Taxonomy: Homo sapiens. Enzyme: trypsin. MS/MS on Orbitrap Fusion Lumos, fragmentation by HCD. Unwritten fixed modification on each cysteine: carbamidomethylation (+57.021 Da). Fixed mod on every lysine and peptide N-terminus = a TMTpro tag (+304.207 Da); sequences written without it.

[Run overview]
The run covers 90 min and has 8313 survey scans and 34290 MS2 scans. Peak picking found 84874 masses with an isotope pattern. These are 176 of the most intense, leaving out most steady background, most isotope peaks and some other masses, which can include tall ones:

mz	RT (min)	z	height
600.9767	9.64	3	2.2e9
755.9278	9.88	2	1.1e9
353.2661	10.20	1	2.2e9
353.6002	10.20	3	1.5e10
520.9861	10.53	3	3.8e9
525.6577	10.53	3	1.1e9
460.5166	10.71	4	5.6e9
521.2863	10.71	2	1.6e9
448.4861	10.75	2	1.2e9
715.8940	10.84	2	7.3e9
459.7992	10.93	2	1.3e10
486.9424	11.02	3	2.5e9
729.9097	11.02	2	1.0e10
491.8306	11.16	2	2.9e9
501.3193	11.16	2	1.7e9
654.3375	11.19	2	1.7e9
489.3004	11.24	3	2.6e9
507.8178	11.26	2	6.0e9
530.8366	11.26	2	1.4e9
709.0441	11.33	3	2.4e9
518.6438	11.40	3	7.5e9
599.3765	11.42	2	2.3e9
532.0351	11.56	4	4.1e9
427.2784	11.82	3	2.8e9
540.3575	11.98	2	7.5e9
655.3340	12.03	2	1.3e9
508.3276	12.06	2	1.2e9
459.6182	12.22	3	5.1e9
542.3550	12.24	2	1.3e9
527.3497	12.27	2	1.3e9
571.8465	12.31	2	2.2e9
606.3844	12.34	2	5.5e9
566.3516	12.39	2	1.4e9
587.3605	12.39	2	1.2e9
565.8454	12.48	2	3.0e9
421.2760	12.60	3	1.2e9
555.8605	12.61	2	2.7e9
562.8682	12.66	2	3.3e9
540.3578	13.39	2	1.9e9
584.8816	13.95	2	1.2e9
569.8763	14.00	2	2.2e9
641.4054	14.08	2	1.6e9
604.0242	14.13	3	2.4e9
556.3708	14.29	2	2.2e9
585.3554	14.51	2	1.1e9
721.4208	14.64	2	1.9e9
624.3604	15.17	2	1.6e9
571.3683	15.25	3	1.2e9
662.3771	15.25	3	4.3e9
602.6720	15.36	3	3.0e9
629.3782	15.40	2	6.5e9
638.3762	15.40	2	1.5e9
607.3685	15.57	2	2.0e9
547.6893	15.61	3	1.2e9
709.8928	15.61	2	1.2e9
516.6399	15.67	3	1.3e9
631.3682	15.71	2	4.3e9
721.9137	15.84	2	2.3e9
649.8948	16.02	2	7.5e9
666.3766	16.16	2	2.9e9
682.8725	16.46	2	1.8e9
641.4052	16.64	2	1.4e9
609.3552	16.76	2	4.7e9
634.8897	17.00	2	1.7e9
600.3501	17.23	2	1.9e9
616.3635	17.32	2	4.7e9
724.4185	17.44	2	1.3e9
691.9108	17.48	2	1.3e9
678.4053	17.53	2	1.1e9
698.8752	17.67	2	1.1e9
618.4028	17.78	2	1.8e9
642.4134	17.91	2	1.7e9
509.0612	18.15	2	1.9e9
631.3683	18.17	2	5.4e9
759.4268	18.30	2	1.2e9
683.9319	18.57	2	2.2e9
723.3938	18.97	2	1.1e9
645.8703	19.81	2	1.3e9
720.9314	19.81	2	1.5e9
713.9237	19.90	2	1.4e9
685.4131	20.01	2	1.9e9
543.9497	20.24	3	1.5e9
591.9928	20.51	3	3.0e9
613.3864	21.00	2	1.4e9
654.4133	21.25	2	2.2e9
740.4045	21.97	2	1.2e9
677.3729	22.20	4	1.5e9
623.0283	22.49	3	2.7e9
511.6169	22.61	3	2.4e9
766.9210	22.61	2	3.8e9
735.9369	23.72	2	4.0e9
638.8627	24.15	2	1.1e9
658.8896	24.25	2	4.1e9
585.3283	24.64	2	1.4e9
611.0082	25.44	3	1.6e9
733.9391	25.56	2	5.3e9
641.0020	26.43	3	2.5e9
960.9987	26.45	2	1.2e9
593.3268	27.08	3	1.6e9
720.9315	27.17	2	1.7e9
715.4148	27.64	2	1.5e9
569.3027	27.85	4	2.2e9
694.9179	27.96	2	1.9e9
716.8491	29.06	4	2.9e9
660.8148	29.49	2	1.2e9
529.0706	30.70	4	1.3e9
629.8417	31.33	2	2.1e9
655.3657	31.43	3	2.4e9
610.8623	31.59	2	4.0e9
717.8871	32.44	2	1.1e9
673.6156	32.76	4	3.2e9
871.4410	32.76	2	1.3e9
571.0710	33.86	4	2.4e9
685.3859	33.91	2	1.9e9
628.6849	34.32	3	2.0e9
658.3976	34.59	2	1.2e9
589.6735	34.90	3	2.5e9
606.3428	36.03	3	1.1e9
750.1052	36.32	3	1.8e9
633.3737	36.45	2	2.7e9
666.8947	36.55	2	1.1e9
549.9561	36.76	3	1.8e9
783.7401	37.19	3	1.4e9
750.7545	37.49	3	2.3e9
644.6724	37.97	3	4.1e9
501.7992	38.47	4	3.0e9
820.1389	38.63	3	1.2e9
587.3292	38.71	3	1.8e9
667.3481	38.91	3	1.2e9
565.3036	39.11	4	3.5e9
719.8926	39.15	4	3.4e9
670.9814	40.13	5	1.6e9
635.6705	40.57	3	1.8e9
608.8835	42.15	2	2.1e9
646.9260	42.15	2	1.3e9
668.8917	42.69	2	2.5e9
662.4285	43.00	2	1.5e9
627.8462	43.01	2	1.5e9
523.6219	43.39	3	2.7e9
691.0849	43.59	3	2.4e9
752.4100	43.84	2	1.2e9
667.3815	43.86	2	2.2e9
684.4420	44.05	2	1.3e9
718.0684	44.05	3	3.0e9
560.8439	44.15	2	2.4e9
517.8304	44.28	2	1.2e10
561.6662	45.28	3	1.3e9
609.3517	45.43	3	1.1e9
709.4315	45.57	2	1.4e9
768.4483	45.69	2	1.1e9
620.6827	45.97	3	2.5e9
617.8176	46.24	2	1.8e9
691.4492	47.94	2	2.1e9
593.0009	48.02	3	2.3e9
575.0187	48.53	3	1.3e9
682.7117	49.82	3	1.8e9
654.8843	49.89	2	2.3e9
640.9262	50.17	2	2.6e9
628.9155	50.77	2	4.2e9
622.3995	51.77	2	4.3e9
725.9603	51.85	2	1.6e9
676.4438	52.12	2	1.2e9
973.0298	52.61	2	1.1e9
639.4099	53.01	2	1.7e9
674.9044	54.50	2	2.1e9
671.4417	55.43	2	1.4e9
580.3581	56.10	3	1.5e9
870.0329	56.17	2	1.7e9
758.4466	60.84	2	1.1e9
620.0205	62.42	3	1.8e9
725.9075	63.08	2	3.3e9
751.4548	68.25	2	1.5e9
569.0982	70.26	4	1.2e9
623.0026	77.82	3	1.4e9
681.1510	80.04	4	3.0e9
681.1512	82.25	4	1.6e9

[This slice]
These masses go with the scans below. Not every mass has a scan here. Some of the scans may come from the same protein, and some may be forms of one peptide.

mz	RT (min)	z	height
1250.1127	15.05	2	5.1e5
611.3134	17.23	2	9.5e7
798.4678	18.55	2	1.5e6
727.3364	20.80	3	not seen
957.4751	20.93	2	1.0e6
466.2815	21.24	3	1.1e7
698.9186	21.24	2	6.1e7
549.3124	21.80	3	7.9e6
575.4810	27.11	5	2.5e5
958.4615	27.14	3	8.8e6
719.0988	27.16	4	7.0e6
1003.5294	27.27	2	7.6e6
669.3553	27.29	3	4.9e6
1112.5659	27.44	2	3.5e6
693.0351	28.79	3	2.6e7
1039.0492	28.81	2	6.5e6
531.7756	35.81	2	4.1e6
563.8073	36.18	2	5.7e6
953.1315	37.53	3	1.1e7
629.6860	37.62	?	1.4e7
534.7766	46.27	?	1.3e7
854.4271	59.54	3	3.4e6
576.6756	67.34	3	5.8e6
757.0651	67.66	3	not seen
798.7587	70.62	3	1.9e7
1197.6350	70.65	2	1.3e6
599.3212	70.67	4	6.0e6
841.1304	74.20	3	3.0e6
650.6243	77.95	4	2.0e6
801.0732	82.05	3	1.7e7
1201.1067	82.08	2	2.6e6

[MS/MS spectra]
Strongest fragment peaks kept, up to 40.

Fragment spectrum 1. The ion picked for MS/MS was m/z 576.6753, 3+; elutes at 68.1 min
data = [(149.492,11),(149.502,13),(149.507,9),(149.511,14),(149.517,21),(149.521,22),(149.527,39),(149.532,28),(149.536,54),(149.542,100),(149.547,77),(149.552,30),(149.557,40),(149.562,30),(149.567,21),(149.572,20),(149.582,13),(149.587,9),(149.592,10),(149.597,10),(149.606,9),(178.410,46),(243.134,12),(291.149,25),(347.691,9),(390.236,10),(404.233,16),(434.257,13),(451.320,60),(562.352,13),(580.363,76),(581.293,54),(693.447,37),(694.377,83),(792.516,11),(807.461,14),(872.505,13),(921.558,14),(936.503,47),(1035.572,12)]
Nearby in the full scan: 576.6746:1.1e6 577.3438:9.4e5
Candidate peptides: {"EM(+15.99)LIEVIEK": "confident"}
Interpreted peaks:
- b3, 694.38
- y2, 580.36
- y1, 451.32
- b2, 581.29
- b5, 936.50
- y3, 693.45
- b4, 807.46
- y5, 921.56
- y2-H2O, 562.35
- b5-CH4SO, 872.51
- b1, 434.26
- b6, 1035.57
- y4, 792.52

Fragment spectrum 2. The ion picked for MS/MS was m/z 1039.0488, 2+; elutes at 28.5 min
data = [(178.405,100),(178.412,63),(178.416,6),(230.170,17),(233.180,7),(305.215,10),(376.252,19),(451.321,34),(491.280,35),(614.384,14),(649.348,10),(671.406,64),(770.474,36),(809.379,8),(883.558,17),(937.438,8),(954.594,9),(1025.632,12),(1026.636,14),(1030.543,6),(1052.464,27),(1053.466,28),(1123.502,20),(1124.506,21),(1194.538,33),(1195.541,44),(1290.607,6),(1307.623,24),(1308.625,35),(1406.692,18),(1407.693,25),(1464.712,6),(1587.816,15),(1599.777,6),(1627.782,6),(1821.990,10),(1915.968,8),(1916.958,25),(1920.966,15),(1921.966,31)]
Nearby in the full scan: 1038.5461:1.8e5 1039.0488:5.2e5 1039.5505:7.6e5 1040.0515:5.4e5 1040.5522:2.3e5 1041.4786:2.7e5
Candidate peptides: {"ADGTCQDAAIVGYK": "confident"}
Interpreted peaks:
- y3, 671.41
- b9 M+1, 1195.54
- y4, 770.47
- b10 M+1, 1308.63
- b2, 491.28
- y1, 451.32
- b9, 1194.54
- b7 M+1, 1053.47
- b7, 1052.46
- b11 M+1, 1407.69
- b10, 1307.62
- b8 M+1, 1124.51
- b8, 1123.50
- b1, 376.25
- b11, 1406.69
- y5, 883.56
- y2, 614.38
- y7 M+1, 1026.64
- y7, 1025.63
- b4, 649.35
- cleaved tag, 305.22
- y6, 954.59
- b6, 937.44
- b5, 809.38
- prec-NH3^2+, 1030.54
- b10-NH3, 1290.61

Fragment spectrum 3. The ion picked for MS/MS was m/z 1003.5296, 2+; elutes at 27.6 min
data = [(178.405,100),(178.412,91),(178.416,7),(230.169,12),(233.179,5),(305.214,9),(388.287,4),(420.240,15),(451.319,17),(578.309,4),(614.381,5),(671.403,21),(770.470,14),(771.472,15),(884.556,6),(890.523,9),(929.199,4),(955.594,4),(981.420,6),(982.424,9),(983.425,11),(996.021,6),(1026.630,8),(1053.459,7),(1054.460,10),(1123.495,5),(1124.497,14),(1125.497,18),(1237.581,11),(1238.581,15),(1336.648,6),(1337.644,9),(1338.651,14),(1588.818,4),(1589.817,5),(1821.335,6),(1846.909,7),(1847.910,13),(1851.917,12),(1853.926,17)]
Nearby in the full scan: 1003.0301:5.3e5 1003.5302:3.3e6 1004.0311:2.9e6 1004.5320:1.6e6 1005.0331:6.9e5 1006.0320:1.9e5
Against scan 2, the neutral mass is about 71.04 Da lighter. Shared peaks include scan 2's y1, y2, y3 and y4. Moved by the same mass: scan 2's b2 to 420.24 (b1 here), b4 to 578.31 (b3 here), b7 to 981.42 (b6 here), b9 to 1123.50 (b8 here).
Candidate peptides: {"DGTCQDAAIVGYK": "confident"}
Interpreted peaks:
- y3, 671.40
- y1, 451.32
- b1, 420.24
- y4, 770.47
- cleaved tag, 305.21
- b6, 981.42
- b8, 1123.50
- y2, 614.38
- b3, 578.31

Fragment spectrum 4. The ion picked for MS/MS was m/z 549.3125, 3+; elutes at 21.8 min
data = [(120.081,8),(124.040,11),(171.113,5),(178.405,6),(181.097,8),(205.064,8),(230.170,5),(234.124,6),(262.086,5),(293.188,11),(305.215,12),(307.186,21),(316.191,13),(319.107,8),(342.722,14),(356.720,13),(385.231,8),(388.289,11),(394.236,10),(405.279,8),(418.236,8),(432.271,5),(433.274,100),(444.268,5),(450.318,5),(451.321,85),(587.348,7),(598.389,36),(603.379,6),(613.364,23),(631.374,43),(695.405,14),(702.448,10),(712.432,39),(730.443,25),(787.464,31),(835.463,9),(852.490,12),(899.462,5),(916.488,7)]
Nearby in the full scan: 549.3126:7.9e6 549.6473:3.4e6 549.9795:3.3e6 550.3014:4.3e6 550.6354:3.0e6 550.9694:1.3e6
Candidate peptides: {"QPTVGM(+15.99)NFK": "confident"}
Interpreted peaks:
- b1, 433.27
- y1, 451.32
- b3, 631.37
- y3, 712.43
- y2, 598.39
- b5, 787.46
- b4, 730.44
- b3-H2O, 613.36
- y3-NH3, 695.41
- y3^2+, 356.72
- cleaved tag, 305.22
- y5-CH4SO, 852.49
- a4, 702.45
- a1, 405.28
- imm. F, 120.08
- internal-GM(+15.99)N, 319.11
- internal-GM(+15.99), 205.06
- y5, 916.49
- a3, 603.38
- y5-NH3, 899.46
- internal-M(+15.99)N, 262.09

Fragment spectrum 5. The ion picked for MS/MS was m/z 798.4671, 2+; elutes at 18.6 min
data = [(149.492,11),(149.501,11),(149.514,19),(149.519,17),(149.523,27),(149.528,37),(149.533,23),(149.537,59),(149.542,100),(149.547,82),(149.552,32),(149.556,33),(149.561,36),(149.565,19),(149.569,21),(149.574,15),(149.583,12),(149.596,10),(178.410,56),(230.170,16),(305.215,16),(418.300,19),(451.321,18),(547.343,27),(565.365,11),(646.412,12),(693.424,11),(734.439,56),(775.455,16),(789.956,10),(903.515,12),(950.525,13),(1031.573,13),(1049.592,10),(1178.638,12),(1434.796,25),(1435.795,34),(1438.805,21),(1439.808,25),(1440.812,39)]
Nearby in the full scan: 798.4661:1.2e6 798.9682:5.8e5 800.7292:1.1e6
Candidate peptides: {"LEVEQQNK": "confident"}
Interpreted peaks:
- b2, 547.34
- b1, 418.30
- y1, 451.32
- b4, 775.46
- cleaved tag, 305.22
- y5, 950.53
- b6, 1031.57
- b5, 903.52
- y7, 1178.64
- b3, 646.41
- y2, 565.37
- y3, 693.42
- y6, 1049.59
- prec-NH3^2+, 789.96

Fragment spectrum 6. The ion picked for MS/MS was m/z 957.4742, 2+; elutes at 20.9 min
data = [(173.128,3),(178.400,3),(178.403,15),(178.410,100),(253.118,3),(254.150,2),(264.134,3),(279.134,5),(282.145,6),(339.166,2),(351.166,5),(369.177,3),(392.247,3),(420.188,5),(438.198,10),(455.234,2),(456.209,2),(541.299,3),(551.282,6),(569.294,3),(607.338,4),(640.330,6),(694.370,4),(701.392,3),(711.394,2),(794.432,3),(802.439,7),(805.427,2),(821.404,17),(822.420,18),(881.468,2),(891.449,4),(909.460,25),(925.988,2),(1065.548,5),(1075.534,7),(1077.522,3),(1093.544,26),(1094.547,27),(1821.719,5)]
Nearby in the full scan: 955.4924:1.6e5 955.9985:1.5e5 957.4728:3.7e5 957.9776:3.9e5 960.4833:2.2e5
Candidate peptides: {"STNSQSPSPPSSSIAY": "probable"}
Interpreted peaks:
- b8 M+1, 1094.55
- b8, 1093.54
- b6, 909.46
- b5, 822.42
- y8, 821.40
- b8-H2O, 1075.53
- internal-PSP, 282.15
- a8, 1065.55
- b4, 694.37
- b6-H2O, 891.45
- b3, 607.34
- internal-SPSP, 369.18
- b1, 392.25
- internal-PPSSSI, 569.29
- internal-PSP-H2O, 264.13
- y2, 253.12
- a5, 794.43
- a6, 881.47
- internal-PPSSS, 456.21

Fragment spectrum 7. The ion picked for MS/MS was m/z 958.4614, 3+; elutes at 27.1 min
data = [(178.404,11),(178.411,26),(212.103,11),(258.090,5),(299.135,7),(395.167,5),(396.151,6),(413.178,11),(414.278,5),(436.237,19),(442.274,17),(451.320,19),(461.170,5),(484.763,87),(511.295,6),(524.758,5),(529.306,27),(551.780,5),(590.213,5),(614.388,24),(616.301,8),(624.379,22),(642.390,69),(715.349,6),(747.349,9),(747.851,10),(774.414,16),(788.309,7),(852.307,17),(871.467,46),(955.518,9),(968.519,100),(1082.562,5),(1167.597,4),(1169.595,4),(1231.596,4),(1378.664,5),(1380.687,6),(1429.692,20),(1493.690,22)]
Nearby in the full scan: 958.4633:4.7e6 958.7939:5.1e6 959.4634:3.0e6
Candidate peptides: {"HSIPSEM(+15.99)EFDPNSNPPCYK": "confident"}
Interpreted peaks:
- y5, 968.52
- y5^2+, 484.76
- b3, 642.39
- y4, 871.47
- b2, 529.31
- y2, 614.39
- b10, 1493.69
- b3-H2O, 624.38
- b10-CH4SO, 1429.69
- y1, 451.32
- y4^2+, 436.24
- b1, 442.27
- y3, 774.41
- internal-PN, 212.10
- internal-PNSN, 413.18
- b10^2+ M+1, 747.85
- b6, 955.52
- b10^2+, 747.35
- b8^2+, 616.30
- internal-PNS, 299.14
- b2-H2O, 511.30
- y9, 1380.69
- b7^2+, 551.78
- internal-PSEM(+15.99)E, 590.21
- a1, 414.28
- y6, 1082.56
- internal-PSEM(+15.99), 461.17
- b9, 1378.66
- internal-PC, 258.09
- y7, 1169.60
- b8, 1231.60
- b8-CH4SO, 1167.60

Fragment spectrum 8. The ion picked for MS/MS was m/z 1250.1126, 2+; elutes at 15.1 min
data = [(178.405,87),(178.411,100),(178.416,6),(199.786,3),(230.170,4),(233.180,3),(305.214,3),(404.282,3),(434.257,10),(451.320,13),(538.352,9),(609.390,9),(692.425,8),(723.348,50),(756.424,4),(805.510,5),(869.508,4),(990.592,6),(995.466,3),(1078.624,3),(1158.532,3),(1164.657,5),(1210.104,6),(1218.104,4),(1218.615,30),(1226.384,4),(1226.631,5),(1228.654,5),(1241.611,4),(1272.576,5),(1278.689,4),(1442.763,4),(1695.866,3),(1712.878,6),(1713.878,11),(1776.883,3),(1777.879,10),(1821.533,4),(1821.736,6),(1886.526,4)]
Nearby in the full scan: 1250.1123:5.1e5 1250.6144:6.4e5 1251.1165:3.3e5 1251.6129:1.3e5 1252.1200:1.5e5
Candidate peptides: {"ESSDPSSYNSSGQLM(+15.99)ASK": "probable"}
Interpreted peaks:
- b4, 723.35
- y1, 451.32
- y14-CH4SO M+1, 1713.88
- b1, 434.26
- y3, 609.39
- y2, 538.35
- y4-CH4SO, 692.43
- y14-CH4SO, 1712.88
- y7-CH4SO, 990.59
- y9, 1228.65
- y5-CH4SO, 805.51
- y9-CH4SO, 1164.66
- y4, 756.42
- y5, 869.51
- cleaved tag, 305.21
- y14, 1776.88

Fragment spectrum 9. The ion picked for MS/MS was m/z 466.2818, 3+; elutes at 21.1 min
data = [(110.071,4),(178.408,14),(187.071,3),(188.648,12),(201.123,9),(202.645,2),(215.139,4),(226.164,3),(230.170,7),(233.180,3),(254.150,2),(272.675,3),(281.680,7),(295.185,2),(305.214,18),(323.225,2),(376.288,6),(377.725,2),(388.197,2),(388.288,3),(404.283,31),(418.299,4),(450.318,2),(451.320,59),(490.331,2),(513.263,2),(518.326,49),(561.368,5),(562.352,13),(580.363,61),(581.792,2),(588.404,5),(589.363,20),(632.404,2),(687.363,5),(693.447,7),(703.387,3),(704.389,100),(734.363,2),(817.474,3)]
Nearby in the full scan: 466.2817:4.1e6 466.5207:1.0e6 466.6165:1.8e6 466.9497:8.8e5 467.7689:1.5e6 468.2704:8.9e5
Candidate peptides: {"VNADIEK": "confident"}
Interpreted peaks:
- b4, 704.39
- y2, 580.36
- y1, 451.32
- b2, 518.33
- b1, 404.28
- b3, 589.36
- cleaved tag, 305.21
- y2-H2O, 562.35
- y3, 693.45
- y2-H2O^2+, 281.68
- a1, 376.29
- a3, 561.37
- b4-NH3, 687.36
- internal-AD, 187.07
- b5, 817.47
- y1^2+, 226.16
- a2, 490.33

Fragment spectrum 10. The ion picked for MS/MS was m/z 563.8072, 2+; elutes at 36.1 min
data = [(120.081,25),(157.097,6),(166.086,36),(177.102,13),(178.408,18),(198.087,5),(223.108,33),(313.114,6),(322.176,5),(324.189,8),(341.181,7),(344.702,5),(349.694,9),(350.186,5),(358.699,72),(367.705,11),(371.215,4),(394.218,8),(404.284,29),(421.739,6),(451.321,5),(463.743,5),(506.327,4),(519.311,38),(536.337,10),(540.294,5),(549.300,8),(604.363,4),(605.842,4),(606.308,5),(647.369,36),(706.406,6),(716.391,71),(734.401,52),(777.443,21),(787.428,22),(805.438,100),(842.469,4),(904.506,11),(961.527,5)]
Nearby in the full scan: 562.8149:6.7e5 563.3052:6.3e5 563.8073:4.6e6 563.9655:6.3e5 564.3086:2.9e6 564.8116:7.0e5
Candidate peptides: {"VDQSAVGF": "confident"}
Interpreted peaks:
- b5, 805.44
- b4-H2O, 716.39
- b4, 734.40
- b2, 519.31
- y1, 166.09
- b3, 647.37
- y2, 223.11
- b1, 404.28
- imm. F, 120.08
- b5-H2O, 787.43
- a5, 777.44
- b6, 904.51
- a4, 706.41
- internal-VG, 157.10
- y3, 322.18
- b7, 961.53

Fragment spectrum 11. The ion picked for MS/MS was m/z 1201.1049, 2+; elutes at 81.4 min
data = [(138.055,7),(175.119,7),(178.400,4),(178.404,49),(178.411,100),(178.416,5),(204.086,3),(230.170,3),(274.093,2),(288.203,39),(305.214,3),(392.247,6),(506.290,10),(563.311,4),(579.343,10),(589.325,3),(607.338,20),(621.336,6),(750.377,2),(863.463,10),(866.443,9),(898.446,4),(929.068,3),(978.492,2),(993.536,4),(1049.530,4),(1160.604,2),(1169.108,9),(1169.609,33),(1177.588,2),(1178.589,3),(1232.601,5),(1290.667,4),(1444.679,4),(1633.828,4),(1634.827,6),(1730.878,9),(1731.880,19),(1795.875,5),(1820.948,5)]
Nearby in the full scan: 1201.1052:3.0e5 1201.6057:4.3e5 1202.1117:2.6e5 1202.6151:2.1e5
Candidate peptides: {"SNTPPM(+15.99)YLQADIEAFDIR": "confident"}
Interpreted peaks:
- y2, 288.20
- b3, 607.34
- b2, 506.29
- y7, 863.46
- a3, 579.34
- y15-CH4SO, 1730.88
- prec-CH4SO^2+, 1169.11
- y1, 175.12
- b1, 392.25
- b12-H2O M+1, 1634.83
- y5, 621.34
- y11, 1290.67
- b12-H2O, 1633.83
- y9, 1049.53
- b3-H2O, 589.33
- cleaved tag, 305.21
- y10 M+1, 1178.59
- y10, 1177.59
- y6, 750.38
- y8, 978.49

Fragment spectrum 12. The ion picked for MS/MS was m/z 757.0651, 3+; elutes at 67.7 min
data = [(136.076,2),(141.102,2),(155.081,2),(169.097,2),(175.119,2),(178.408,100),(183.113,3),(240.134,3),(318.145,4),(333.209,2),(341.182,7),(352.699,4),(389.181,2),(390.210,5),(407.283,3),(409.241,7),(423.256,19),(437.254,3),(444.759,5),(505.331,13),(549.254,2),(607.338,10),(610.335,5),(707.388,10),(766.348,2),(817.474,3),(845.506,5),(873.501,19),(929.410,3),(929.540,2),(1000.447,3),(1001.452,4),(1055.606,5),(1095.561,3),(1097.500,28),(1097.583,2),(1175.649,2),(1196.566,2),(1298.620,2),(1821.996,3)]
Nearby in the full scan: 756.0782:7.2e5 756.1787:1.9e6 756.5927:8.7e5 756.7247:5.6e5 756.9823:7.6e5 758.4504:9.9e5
Candidate peptides: no peptide assigned

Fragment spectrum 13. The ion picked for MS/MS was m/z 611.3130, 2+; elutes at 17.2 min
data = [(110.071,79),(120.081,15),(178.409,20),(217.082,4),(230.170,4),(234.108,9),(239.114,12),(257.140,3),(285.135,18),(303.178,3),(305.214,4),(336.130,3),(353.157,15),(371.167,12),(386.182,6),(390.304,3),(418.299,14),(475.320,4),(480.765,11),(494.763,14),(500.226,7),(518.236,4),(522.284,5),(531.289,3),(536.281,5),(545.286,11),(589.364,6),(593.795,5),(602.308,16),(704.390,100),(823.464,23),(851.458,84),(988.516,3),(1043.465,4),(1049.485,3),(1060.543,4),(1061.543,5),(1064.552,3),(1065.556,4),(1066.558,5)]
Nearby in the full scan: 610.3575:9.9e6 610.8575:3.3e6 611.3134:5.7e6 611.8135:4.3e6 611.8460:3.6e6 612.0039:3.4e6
Candidate peptides: {"LGNDFHTN": "confident"}
Interpreted peaks:
- b4, 704.39
- b5, 851.46
- imm. H, 110.07
- a5, 823.46
- internal-FH, 285.14
- prec-H2O^2+, 602.31
- y3-H2O, 353.16
- imm. F, 120.08
- b6^2+, 494.76
- b1, 418.30
- internal-HT, 239.11
- y3, 371.17
- b7^2+, 545.29
- y2, 234.11
- y4-H2O, 500.23
- b3, 589.36
- internal-FHT, 386.18
- b7-H2O^2+, 536.28
- y4, 518.24
- cleaved tag, 305.21
- b2, 475.32
- y2-NH3, 217.08
- internal-FH-CO, 257.14
- b6, 988.52
- a1, 390.30

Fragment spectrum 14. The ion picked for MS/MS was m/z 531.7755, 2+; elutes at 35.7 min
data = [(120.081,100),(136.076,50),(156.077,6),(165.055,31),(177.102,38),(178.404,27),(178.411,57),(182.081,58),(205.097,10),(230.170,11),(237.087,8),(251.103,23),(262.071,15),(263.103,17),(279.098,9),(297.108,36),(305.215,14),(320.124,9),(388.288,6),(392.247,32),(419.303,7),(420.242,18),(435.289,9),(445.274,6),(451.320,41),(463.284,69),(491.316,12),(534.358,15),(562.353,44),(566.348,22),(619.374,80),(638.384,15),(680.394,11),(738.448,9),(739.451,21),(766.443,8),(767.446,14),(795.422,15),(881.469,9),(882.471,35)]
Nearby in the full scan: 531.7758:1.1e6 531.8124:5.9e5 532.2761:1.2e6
Candidate peptides: {"SAVGFDY": "confident"}
Interpreted peaks:
- imm. F, 120.08
- b4, 619.37
- b2, 463.28
- y1, 182.08
- imm. Y, 136.08
- b3, 562.35
- internal-GF-CO, 177.10
- y2, 297.11
- b1, 392.25
- internal-FD, 263.10
- a3, 534.36
- cleaved tag, 305.22
- internal-GF, 205.10
- b6, 881.47
- y2-H2O, 279.10
- a5, 738.45
- a2, 435.29
- internal-GFD, 320.12
- b5, 766.44
- b2-H2O, 445.27

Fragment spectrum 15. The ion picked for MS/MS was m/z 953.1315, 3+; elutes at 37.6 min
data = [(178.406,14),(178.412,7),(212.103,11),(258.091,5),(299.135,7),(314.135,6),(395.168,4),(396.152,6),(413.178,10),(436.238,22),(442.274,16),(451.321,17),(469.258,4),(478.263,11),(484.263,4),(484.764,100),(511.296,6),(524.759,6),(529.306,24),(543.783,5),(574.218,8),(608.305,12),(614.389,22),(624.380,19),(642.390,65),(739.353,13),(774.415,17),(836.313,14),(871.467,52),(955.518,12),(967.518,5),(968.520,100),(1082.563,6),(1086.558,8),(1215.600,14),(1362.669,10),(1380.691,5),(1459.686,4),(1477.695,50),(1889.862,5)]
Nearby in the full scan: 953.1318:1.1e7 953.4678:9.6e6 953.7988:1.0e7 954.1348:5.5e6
Relative to scan 7, the neutral mass is about 15.99 Da lighter. Shared peaks include that scan's y2, y3, y4, y4^2+, y5, y5^2+, y6 and y9. Shifted by that mass, divided by the ion's charge: scan 7's b7^2+ to 543.78, b8 to 1215.60, b8^2+ to 608.31, b9 to 1362.67, b10 to 1477.70.
Candidate peptides: {"HSIPSEMEFDPNSNPPCYK": "confident"}
Interpreted peaks:
- y5^2+, 484.76
- y5, 968.52
- b3, 642.39
- y4, 871.47
- b10, 1477.70
- b2, 529.31
- y2, 614.39
- y4^2+, 436.24
- b3-H2O, 624.38
- y3, 774.42
- y1, 451.32
- b1, 442.27
- b8, 1215.60
- b10^2+, 739.35
- b8^2+, 608.31
- b6, 955.52
- internal-PN, 212.10
- b6^2+, 478.26
- internal-PNSN, 413.18
- b9, 1362.67
- internal-PSEME, 574.22
- b7, 1086.56
- internal-PNS, 299.14
- b2-H2O, 511.30
- internal-PSE, 314.14
- y6, 1082.56
- y9, 1380.69
- b7^2+, 543.78
- b14, 1889.86
- internal-PC, 258.09
- b6-H2O^2+, 469.26
- b10-H2O, 1459.69

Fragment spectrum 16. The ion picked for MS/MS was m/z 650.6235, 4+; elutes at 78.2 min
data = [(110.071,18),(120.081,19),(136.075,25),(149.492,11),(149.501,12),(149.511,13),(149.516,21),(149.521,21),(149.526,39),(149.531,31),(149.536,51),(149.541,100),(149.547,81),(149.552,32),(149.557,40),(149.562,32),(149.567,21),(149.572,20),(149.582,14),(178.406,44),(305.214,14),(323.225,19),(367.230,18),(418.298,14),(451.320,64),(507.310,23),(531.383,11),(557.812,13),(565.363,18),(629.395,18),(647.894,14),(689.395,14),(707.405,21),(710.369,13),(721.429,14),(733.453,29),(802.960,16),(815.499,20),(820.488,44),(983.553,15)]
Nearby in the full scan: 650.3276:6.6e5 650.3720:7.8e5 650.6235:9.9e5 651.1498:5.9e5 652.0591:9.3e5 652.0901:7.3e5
Candidate peptides: no confident match

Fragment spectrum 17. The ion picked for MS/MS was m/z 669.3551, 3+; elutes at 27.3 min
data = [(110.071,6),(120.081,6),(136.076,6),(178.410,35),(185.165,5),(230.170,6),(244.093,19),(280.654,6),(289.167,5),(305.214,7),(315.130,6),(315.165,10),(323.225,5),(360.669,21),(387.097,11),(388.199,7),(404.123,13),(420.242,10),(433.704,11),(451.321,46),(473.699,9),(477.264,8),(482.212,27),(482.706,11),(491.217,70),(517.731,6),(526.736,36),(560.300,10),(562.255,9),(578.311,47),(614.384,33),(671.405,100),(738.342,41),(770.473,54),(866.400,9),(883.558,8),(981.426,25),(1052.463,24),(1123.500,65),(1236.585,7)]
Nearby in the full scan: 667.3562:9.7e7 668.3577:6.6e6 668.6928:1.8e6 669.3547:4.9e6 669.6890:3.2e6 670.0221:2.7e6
Same neutral mass as scan 3, at another charge and at about the same time. The peaks in common include scan 3's b1, b3, b6, b8, y1, y2, y3 and y4.
Candidate peptides: {"DGTCQDAAIVGYK": "confident"}
Interpreted peaks:
- y3, 671.41
- b8, 1123.50
- y4, 770.47
- b3, 578.31
- y1, 451.32
- b4, 738.34
- y2, 614.38
- b6, 981.43
- b7, 1052.46
- internal-QD, 244.09
- internal-CQD, 404.12
- b1, 420.24
- b3-H2O, 560.30
- b5, 866.40
- y5, 883.56
- b2, 477.26
- b9, 1236.59
- cleaved tag, 305.21
- internal-QDA, 315.13
- imm. Y, 136.08

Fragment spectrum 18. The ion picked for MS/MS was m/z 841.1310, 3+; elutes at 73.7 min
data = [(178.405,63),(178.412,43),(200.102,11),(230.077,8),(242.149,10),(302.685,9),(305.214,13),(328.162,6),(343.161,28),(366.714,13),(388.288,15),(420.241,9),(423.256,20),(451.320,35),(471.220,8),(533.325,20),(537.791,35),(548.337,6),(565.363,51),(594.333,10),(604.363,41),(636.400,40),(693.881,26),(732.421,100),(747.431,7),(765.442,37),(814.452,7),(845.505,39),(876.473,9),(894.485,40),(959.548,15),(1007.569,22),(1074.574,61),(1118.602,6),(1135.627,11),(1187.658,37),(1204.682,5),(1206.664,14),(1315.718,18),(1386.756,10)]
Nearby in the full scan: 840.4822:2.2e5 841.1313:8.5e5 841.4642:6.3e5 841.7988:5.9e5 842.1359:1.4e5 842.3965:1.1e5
Candidate peptides: {"DLAQINDLQAQLEEANK": "confident"}
Interpreted peaks:
- b4, 732.42
- b7, 1074.57
- y2, 565.36
- b3, 604.36
- y5, 894.49
- y3, 636.40
- b5, 845.51
- b8, 1187.66
- y4, 765.44
- y1, 451.32
- internal-IND, 343.16
- y6, 1007.57
- b2, 533.33
- b9, 1315.72
- b6, 959.55
- y8, 1206.66
- cleaved tag, 305.21
- internal-AQ, 200.10
- y7, 1135.63
- b10, 1386.76
- internal-QI, 242.15
- b1, 420.24
- y5-H2O, 876.47
- internal-ND, 230.08
- internal-QIND, 471.22
- y4-H2O, 747.43
- y7-NH3, 1118.60
- internal-QAQ, 328.16
- y2-NH3, 548.34

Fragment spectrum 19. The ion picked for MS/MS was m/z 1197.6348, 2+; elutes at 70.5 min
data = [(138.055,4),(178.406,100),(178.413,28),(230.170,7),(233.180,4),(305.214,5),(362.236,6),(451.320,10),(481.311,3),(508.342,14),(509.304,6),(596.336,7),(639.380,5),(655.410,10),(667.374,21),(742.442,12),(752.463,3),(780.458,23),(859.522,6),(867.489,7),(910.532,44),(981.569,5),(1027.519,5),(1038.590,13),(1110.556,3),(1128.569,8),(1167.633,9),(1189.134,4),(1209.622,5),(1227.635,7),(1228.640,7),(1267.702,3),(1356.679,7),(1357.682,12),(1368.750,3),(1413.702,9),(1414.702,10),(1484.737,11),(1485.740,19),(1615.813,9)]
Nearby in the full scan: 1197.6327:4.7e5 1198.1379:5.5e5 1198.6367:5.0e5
Candidate peptides: {"GFSAISCTVEGAPASFGK": "confident"}
Interpreted peaks:
- y6, 910.53
- b5, 780.46
- b4, 667.37
- b12 M+1, 1485.74
- y2, 508.34
- y8, 1038.59
- y4, 742.44
- b12, 1484.74
- y3, 655.41
- b11 M+1, 1414.70
- y1, 451.32
- y9, 1167.63
- b11, 1413.70
- b8, 1128.57
- b6, 867.49
- b3, 596.34
- b9 M+1, 1228.64
- b10, 1356.68
- b9, 1227.64
- b2, 509.30
- b1, 362.24
- b7, 1027.52
- cleaved tag, 305.21
- y7, 981.57
- a4, 639.38
- b9-H2O, 1209.62
- b8-H2O, 1110.56
- a5, 752.46
- a2, 481.31

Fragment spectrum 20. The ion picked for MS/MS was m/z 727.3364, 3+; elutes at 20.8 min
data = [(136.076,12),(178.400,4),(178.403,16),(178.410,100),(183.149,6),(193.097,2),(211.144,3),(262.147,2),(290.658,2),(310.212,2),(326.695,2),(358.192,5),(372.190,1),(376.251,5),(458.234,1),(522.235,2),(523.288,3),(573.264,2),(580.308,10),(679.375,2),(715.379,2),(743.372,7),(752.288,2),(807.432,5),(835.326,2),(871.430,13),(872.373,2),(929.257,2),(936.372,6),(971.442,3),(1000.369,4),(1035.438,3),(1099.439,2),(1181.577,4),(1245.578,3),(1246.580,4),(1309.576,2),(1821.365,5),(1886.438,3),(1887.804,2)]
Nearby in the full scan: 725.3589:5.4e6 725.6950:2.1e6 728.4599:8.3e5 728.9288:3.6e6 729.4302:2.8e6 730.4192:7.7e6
Candidate peptides: {"AM(+15.99)GYQPLVTMDDAM(+31.99)ER": "unlikely", "AM(+15.99)GYQPLVTM(+31.99)DDAMER": "unlikely"}
Localization is not certain.
Interpreted peaks, assuming the first:
- b5, 871.43
- imm. Y, 136.08
- b3, 580.31
- b4, 743.37
- b5-CH4SO, 807.43
- b1, 376.25
- y8, 1000.37
- b2, 523.29
- y9, 1099.44
- a4, 715.38
- y11, 1309.58
- internal-PLV, 310.21
- b4-CH4SO, 679.38

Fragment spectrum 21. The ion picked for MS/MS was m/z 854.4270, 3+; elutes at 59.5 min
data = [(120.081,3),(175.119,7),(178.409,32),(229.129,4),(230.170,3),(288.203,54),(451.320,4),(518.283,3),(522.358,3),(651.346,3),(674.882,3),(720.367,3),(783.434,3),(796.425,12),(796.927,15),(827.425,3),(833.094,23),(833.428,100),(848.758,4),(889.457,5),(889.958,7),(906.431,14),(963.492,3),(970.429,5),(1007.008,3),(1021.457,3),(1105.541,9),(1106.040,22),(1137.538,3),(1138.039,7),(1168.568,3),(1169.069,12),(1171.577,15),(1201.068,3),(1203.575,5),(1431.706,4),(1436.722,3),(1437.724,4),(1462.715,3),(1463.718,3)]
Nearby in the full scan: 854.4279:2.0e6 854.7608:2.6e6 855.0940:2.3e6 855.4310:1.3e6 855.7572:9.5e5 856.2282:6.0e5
Candidate peptides: {"CSVIRDSLLQDGEFSM(+15.99)DLR": "probable"}
Interpreted peaks:
- y2, 288.20
- prec-CH4SO^3+, 833.09
- b11^2+ M+1, 796.93
- y8-CH4SO, 906.43
- b11^2+, 796.43
- y1, 175.12
- b17^2+ M+1, 1138.04
- b13^2+ M+1, 889.96
- b13^2+, 889.46
- y8, 970.43
- prec-NH3^3+, 848.76
- b6^2+, 518.28
- b3, 651.35
- y6-CH4SO, 720.37
- b17^2+, 1137.54
- imm. F, 120.08
- y13-CH4SO M+1, 1463.72
- b9^2+, 674.88
- y13-CH4SO, 1462.72
- y9-CH4SO, 1021.46

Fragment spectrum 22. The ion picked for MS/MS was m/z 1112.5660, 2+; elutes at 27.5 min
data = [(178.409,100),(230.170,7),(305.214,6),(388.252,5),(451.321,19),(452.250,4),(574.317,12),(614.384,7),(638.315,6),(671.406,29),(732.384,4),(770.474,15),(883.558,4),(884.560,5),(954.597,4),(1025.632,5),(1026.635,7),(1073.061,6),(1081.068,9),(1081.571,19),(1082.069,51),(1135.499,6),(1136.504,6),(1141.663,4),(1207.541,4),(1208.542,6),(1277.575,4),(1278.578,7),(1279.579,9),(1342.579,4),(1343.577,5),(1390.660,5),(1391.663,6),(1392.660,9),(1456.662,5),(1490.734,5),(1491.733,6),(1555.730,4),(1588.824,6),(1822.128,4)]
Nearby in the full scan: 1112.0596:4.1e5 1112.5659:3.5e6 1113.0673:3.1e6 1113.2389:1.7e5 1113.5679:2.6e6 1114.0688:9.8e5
Relative to scan 2, this peptide measures about 147.03 Da heavier. Recurring here: that scan's y1, y2, y3, y4, y5, y6 and y7. Shifted by that mass: scan 2's b2 to 638.32 (b3 here).
Candidate peptides: {"M(+15.99)ADGTCQDAAIVGYK": "confident"}
Interpreted peaks:
- y3, 671.41
- y1, 451.32
- y4, 770.47
- b3-CH4SO, 574.32
- b11-CH4SO M+2, 1392.66
- y2, 614.38
- b11-CH4SO M+1, 1391.66
- cleaved tag, 305.21
- b8-CH4SO M+1, 1136.50
- b8-CH4SO, 1135.50
- b3, 638.32
- b11-CH4SO, 1390.66
- y5 M+1, 884.56
- y7, 1025.63
- y5, 883.56
- b5-CH4SO, 732.38
- b10-CH4SO, 1277.58
- b1, 452.25
- y6, 954.60

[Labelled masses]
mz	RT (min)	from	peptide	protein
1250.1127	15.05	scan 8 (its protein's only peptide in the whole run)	ESSDPSSYNSSGQLM(+15.99)ASK	F2R (rests on one peptide)
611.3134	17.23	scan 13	LGNDFHTN	RPS17
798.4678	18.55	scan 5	LEVEQQNK	MYO18A
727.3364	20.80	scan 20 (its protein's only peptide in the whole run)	AM(+15.99)GYQPLVTMDDAM(+31.99)ER (only a guess)	NSDHL, if the peptide is right (rests on one peptide)
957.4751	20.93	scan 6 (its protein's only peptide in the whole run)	STNSQSPSPPSSSIAY	PER1 (rests on one peptide)
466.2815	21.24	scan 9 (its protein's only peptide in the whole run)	VNADIEK	NSDHL (rests on one peptide)
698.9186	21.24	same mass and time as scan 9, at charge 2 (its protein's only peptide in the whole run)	VNADIEK	NSDHL (rests on one peptide)
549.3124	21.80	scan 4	QPTVGM(+15.99)NFK	RPS17
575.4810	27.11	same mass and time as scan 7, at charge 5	HSIPSEM(+15.99)EFDPNSNPPCYK	POLR2G
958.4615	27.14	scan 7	HSIPSEM(+15.99)EFDPNSNPPCYK	POLR2G
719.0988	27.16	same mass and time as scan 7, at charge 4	HSIPSEM(+15.99)EFDPNSNPPCYK	POLR2G
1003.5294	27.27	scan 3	DGTCQDAAIVGYK	PFN1
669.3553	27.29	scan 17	DGTCQDAAIVGYK	PFN1
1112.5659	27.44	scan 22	M(+15.99)ADGTCQDAAIVGYK	PFN1
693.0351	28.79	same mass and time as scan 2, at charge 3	ADGTCQDAAIVGYK	PFN1
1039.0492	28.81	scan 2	ADGTCQDAAIVGYK	PFN1
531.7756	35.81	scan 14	SAVGFDY	CTTN (or a close relative)
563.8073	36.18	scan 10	VDQSAVGF	CTTN
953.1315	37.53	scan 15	HSIPSEMEFDPNSNPPCYK	POLR2G
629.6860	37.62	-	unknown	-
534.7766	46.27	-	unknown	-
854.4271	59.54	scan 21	CSVIRDSLLQDGEFSM(+15.99)DLR	PFN1
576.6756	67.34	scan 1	EM(+15.99)LIEVIEK	AP3B1
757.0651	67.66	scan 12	unknown	-
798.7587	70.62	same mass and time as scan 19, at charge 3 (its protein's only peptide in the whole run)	GFSAISCTVEGAPASFGK	MVB12A (rests on one peptide)
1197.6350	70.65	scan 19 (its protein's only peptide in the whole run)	GFSAISCTVEGAPASFGK	MVB12A (rests on one peptide)
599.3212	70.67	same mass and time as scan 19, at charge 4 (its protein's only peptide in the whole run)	GFSAISCTVEGAPASFGK	MVB12A (rests on one peptide)
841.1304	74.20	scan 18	DLAQINDLQAQLEEANK	MYO18A
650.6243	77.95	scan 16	unknown	-
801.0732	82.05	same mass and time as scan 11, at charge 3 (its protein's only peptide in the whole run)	SNTPPM(+15.99)YLQADIEAFDIR	METTL14 (rests on one peptide)
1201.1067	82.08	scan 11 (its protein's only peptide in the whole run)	SNTPPM(+15.99)YLQADIEAFDIR	METTL14 (rests on one peptide)

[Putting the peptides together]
- Scans 2, 3, 17, 21 and 22: 4 peptides of Profilin-1 (PFN1, P07737). These scans cover residues 12-26 and 71-89 of its 140 residues.
- Scans 4 and 13: 2 peptides of Small ribosomal subunit protein eS17 (RPS17, P08708). These scans cover residues 24-31 and 121-129 of its 135 residues.
- Scans 5 and 18: 2 peptides of Unconventional myosin-XVIIIa (MYO18A, Q92614). These scans cover residues 1397-1404 and 1772-1788 of its 2054 residues.
- Scans 10 and 14: 2 peptides of Src substrate cortactin (CTTN, Q14247). These scans cover residues 132-139 and 172-178 of its 550 residues. 1 of the peptides could also come from a close relative.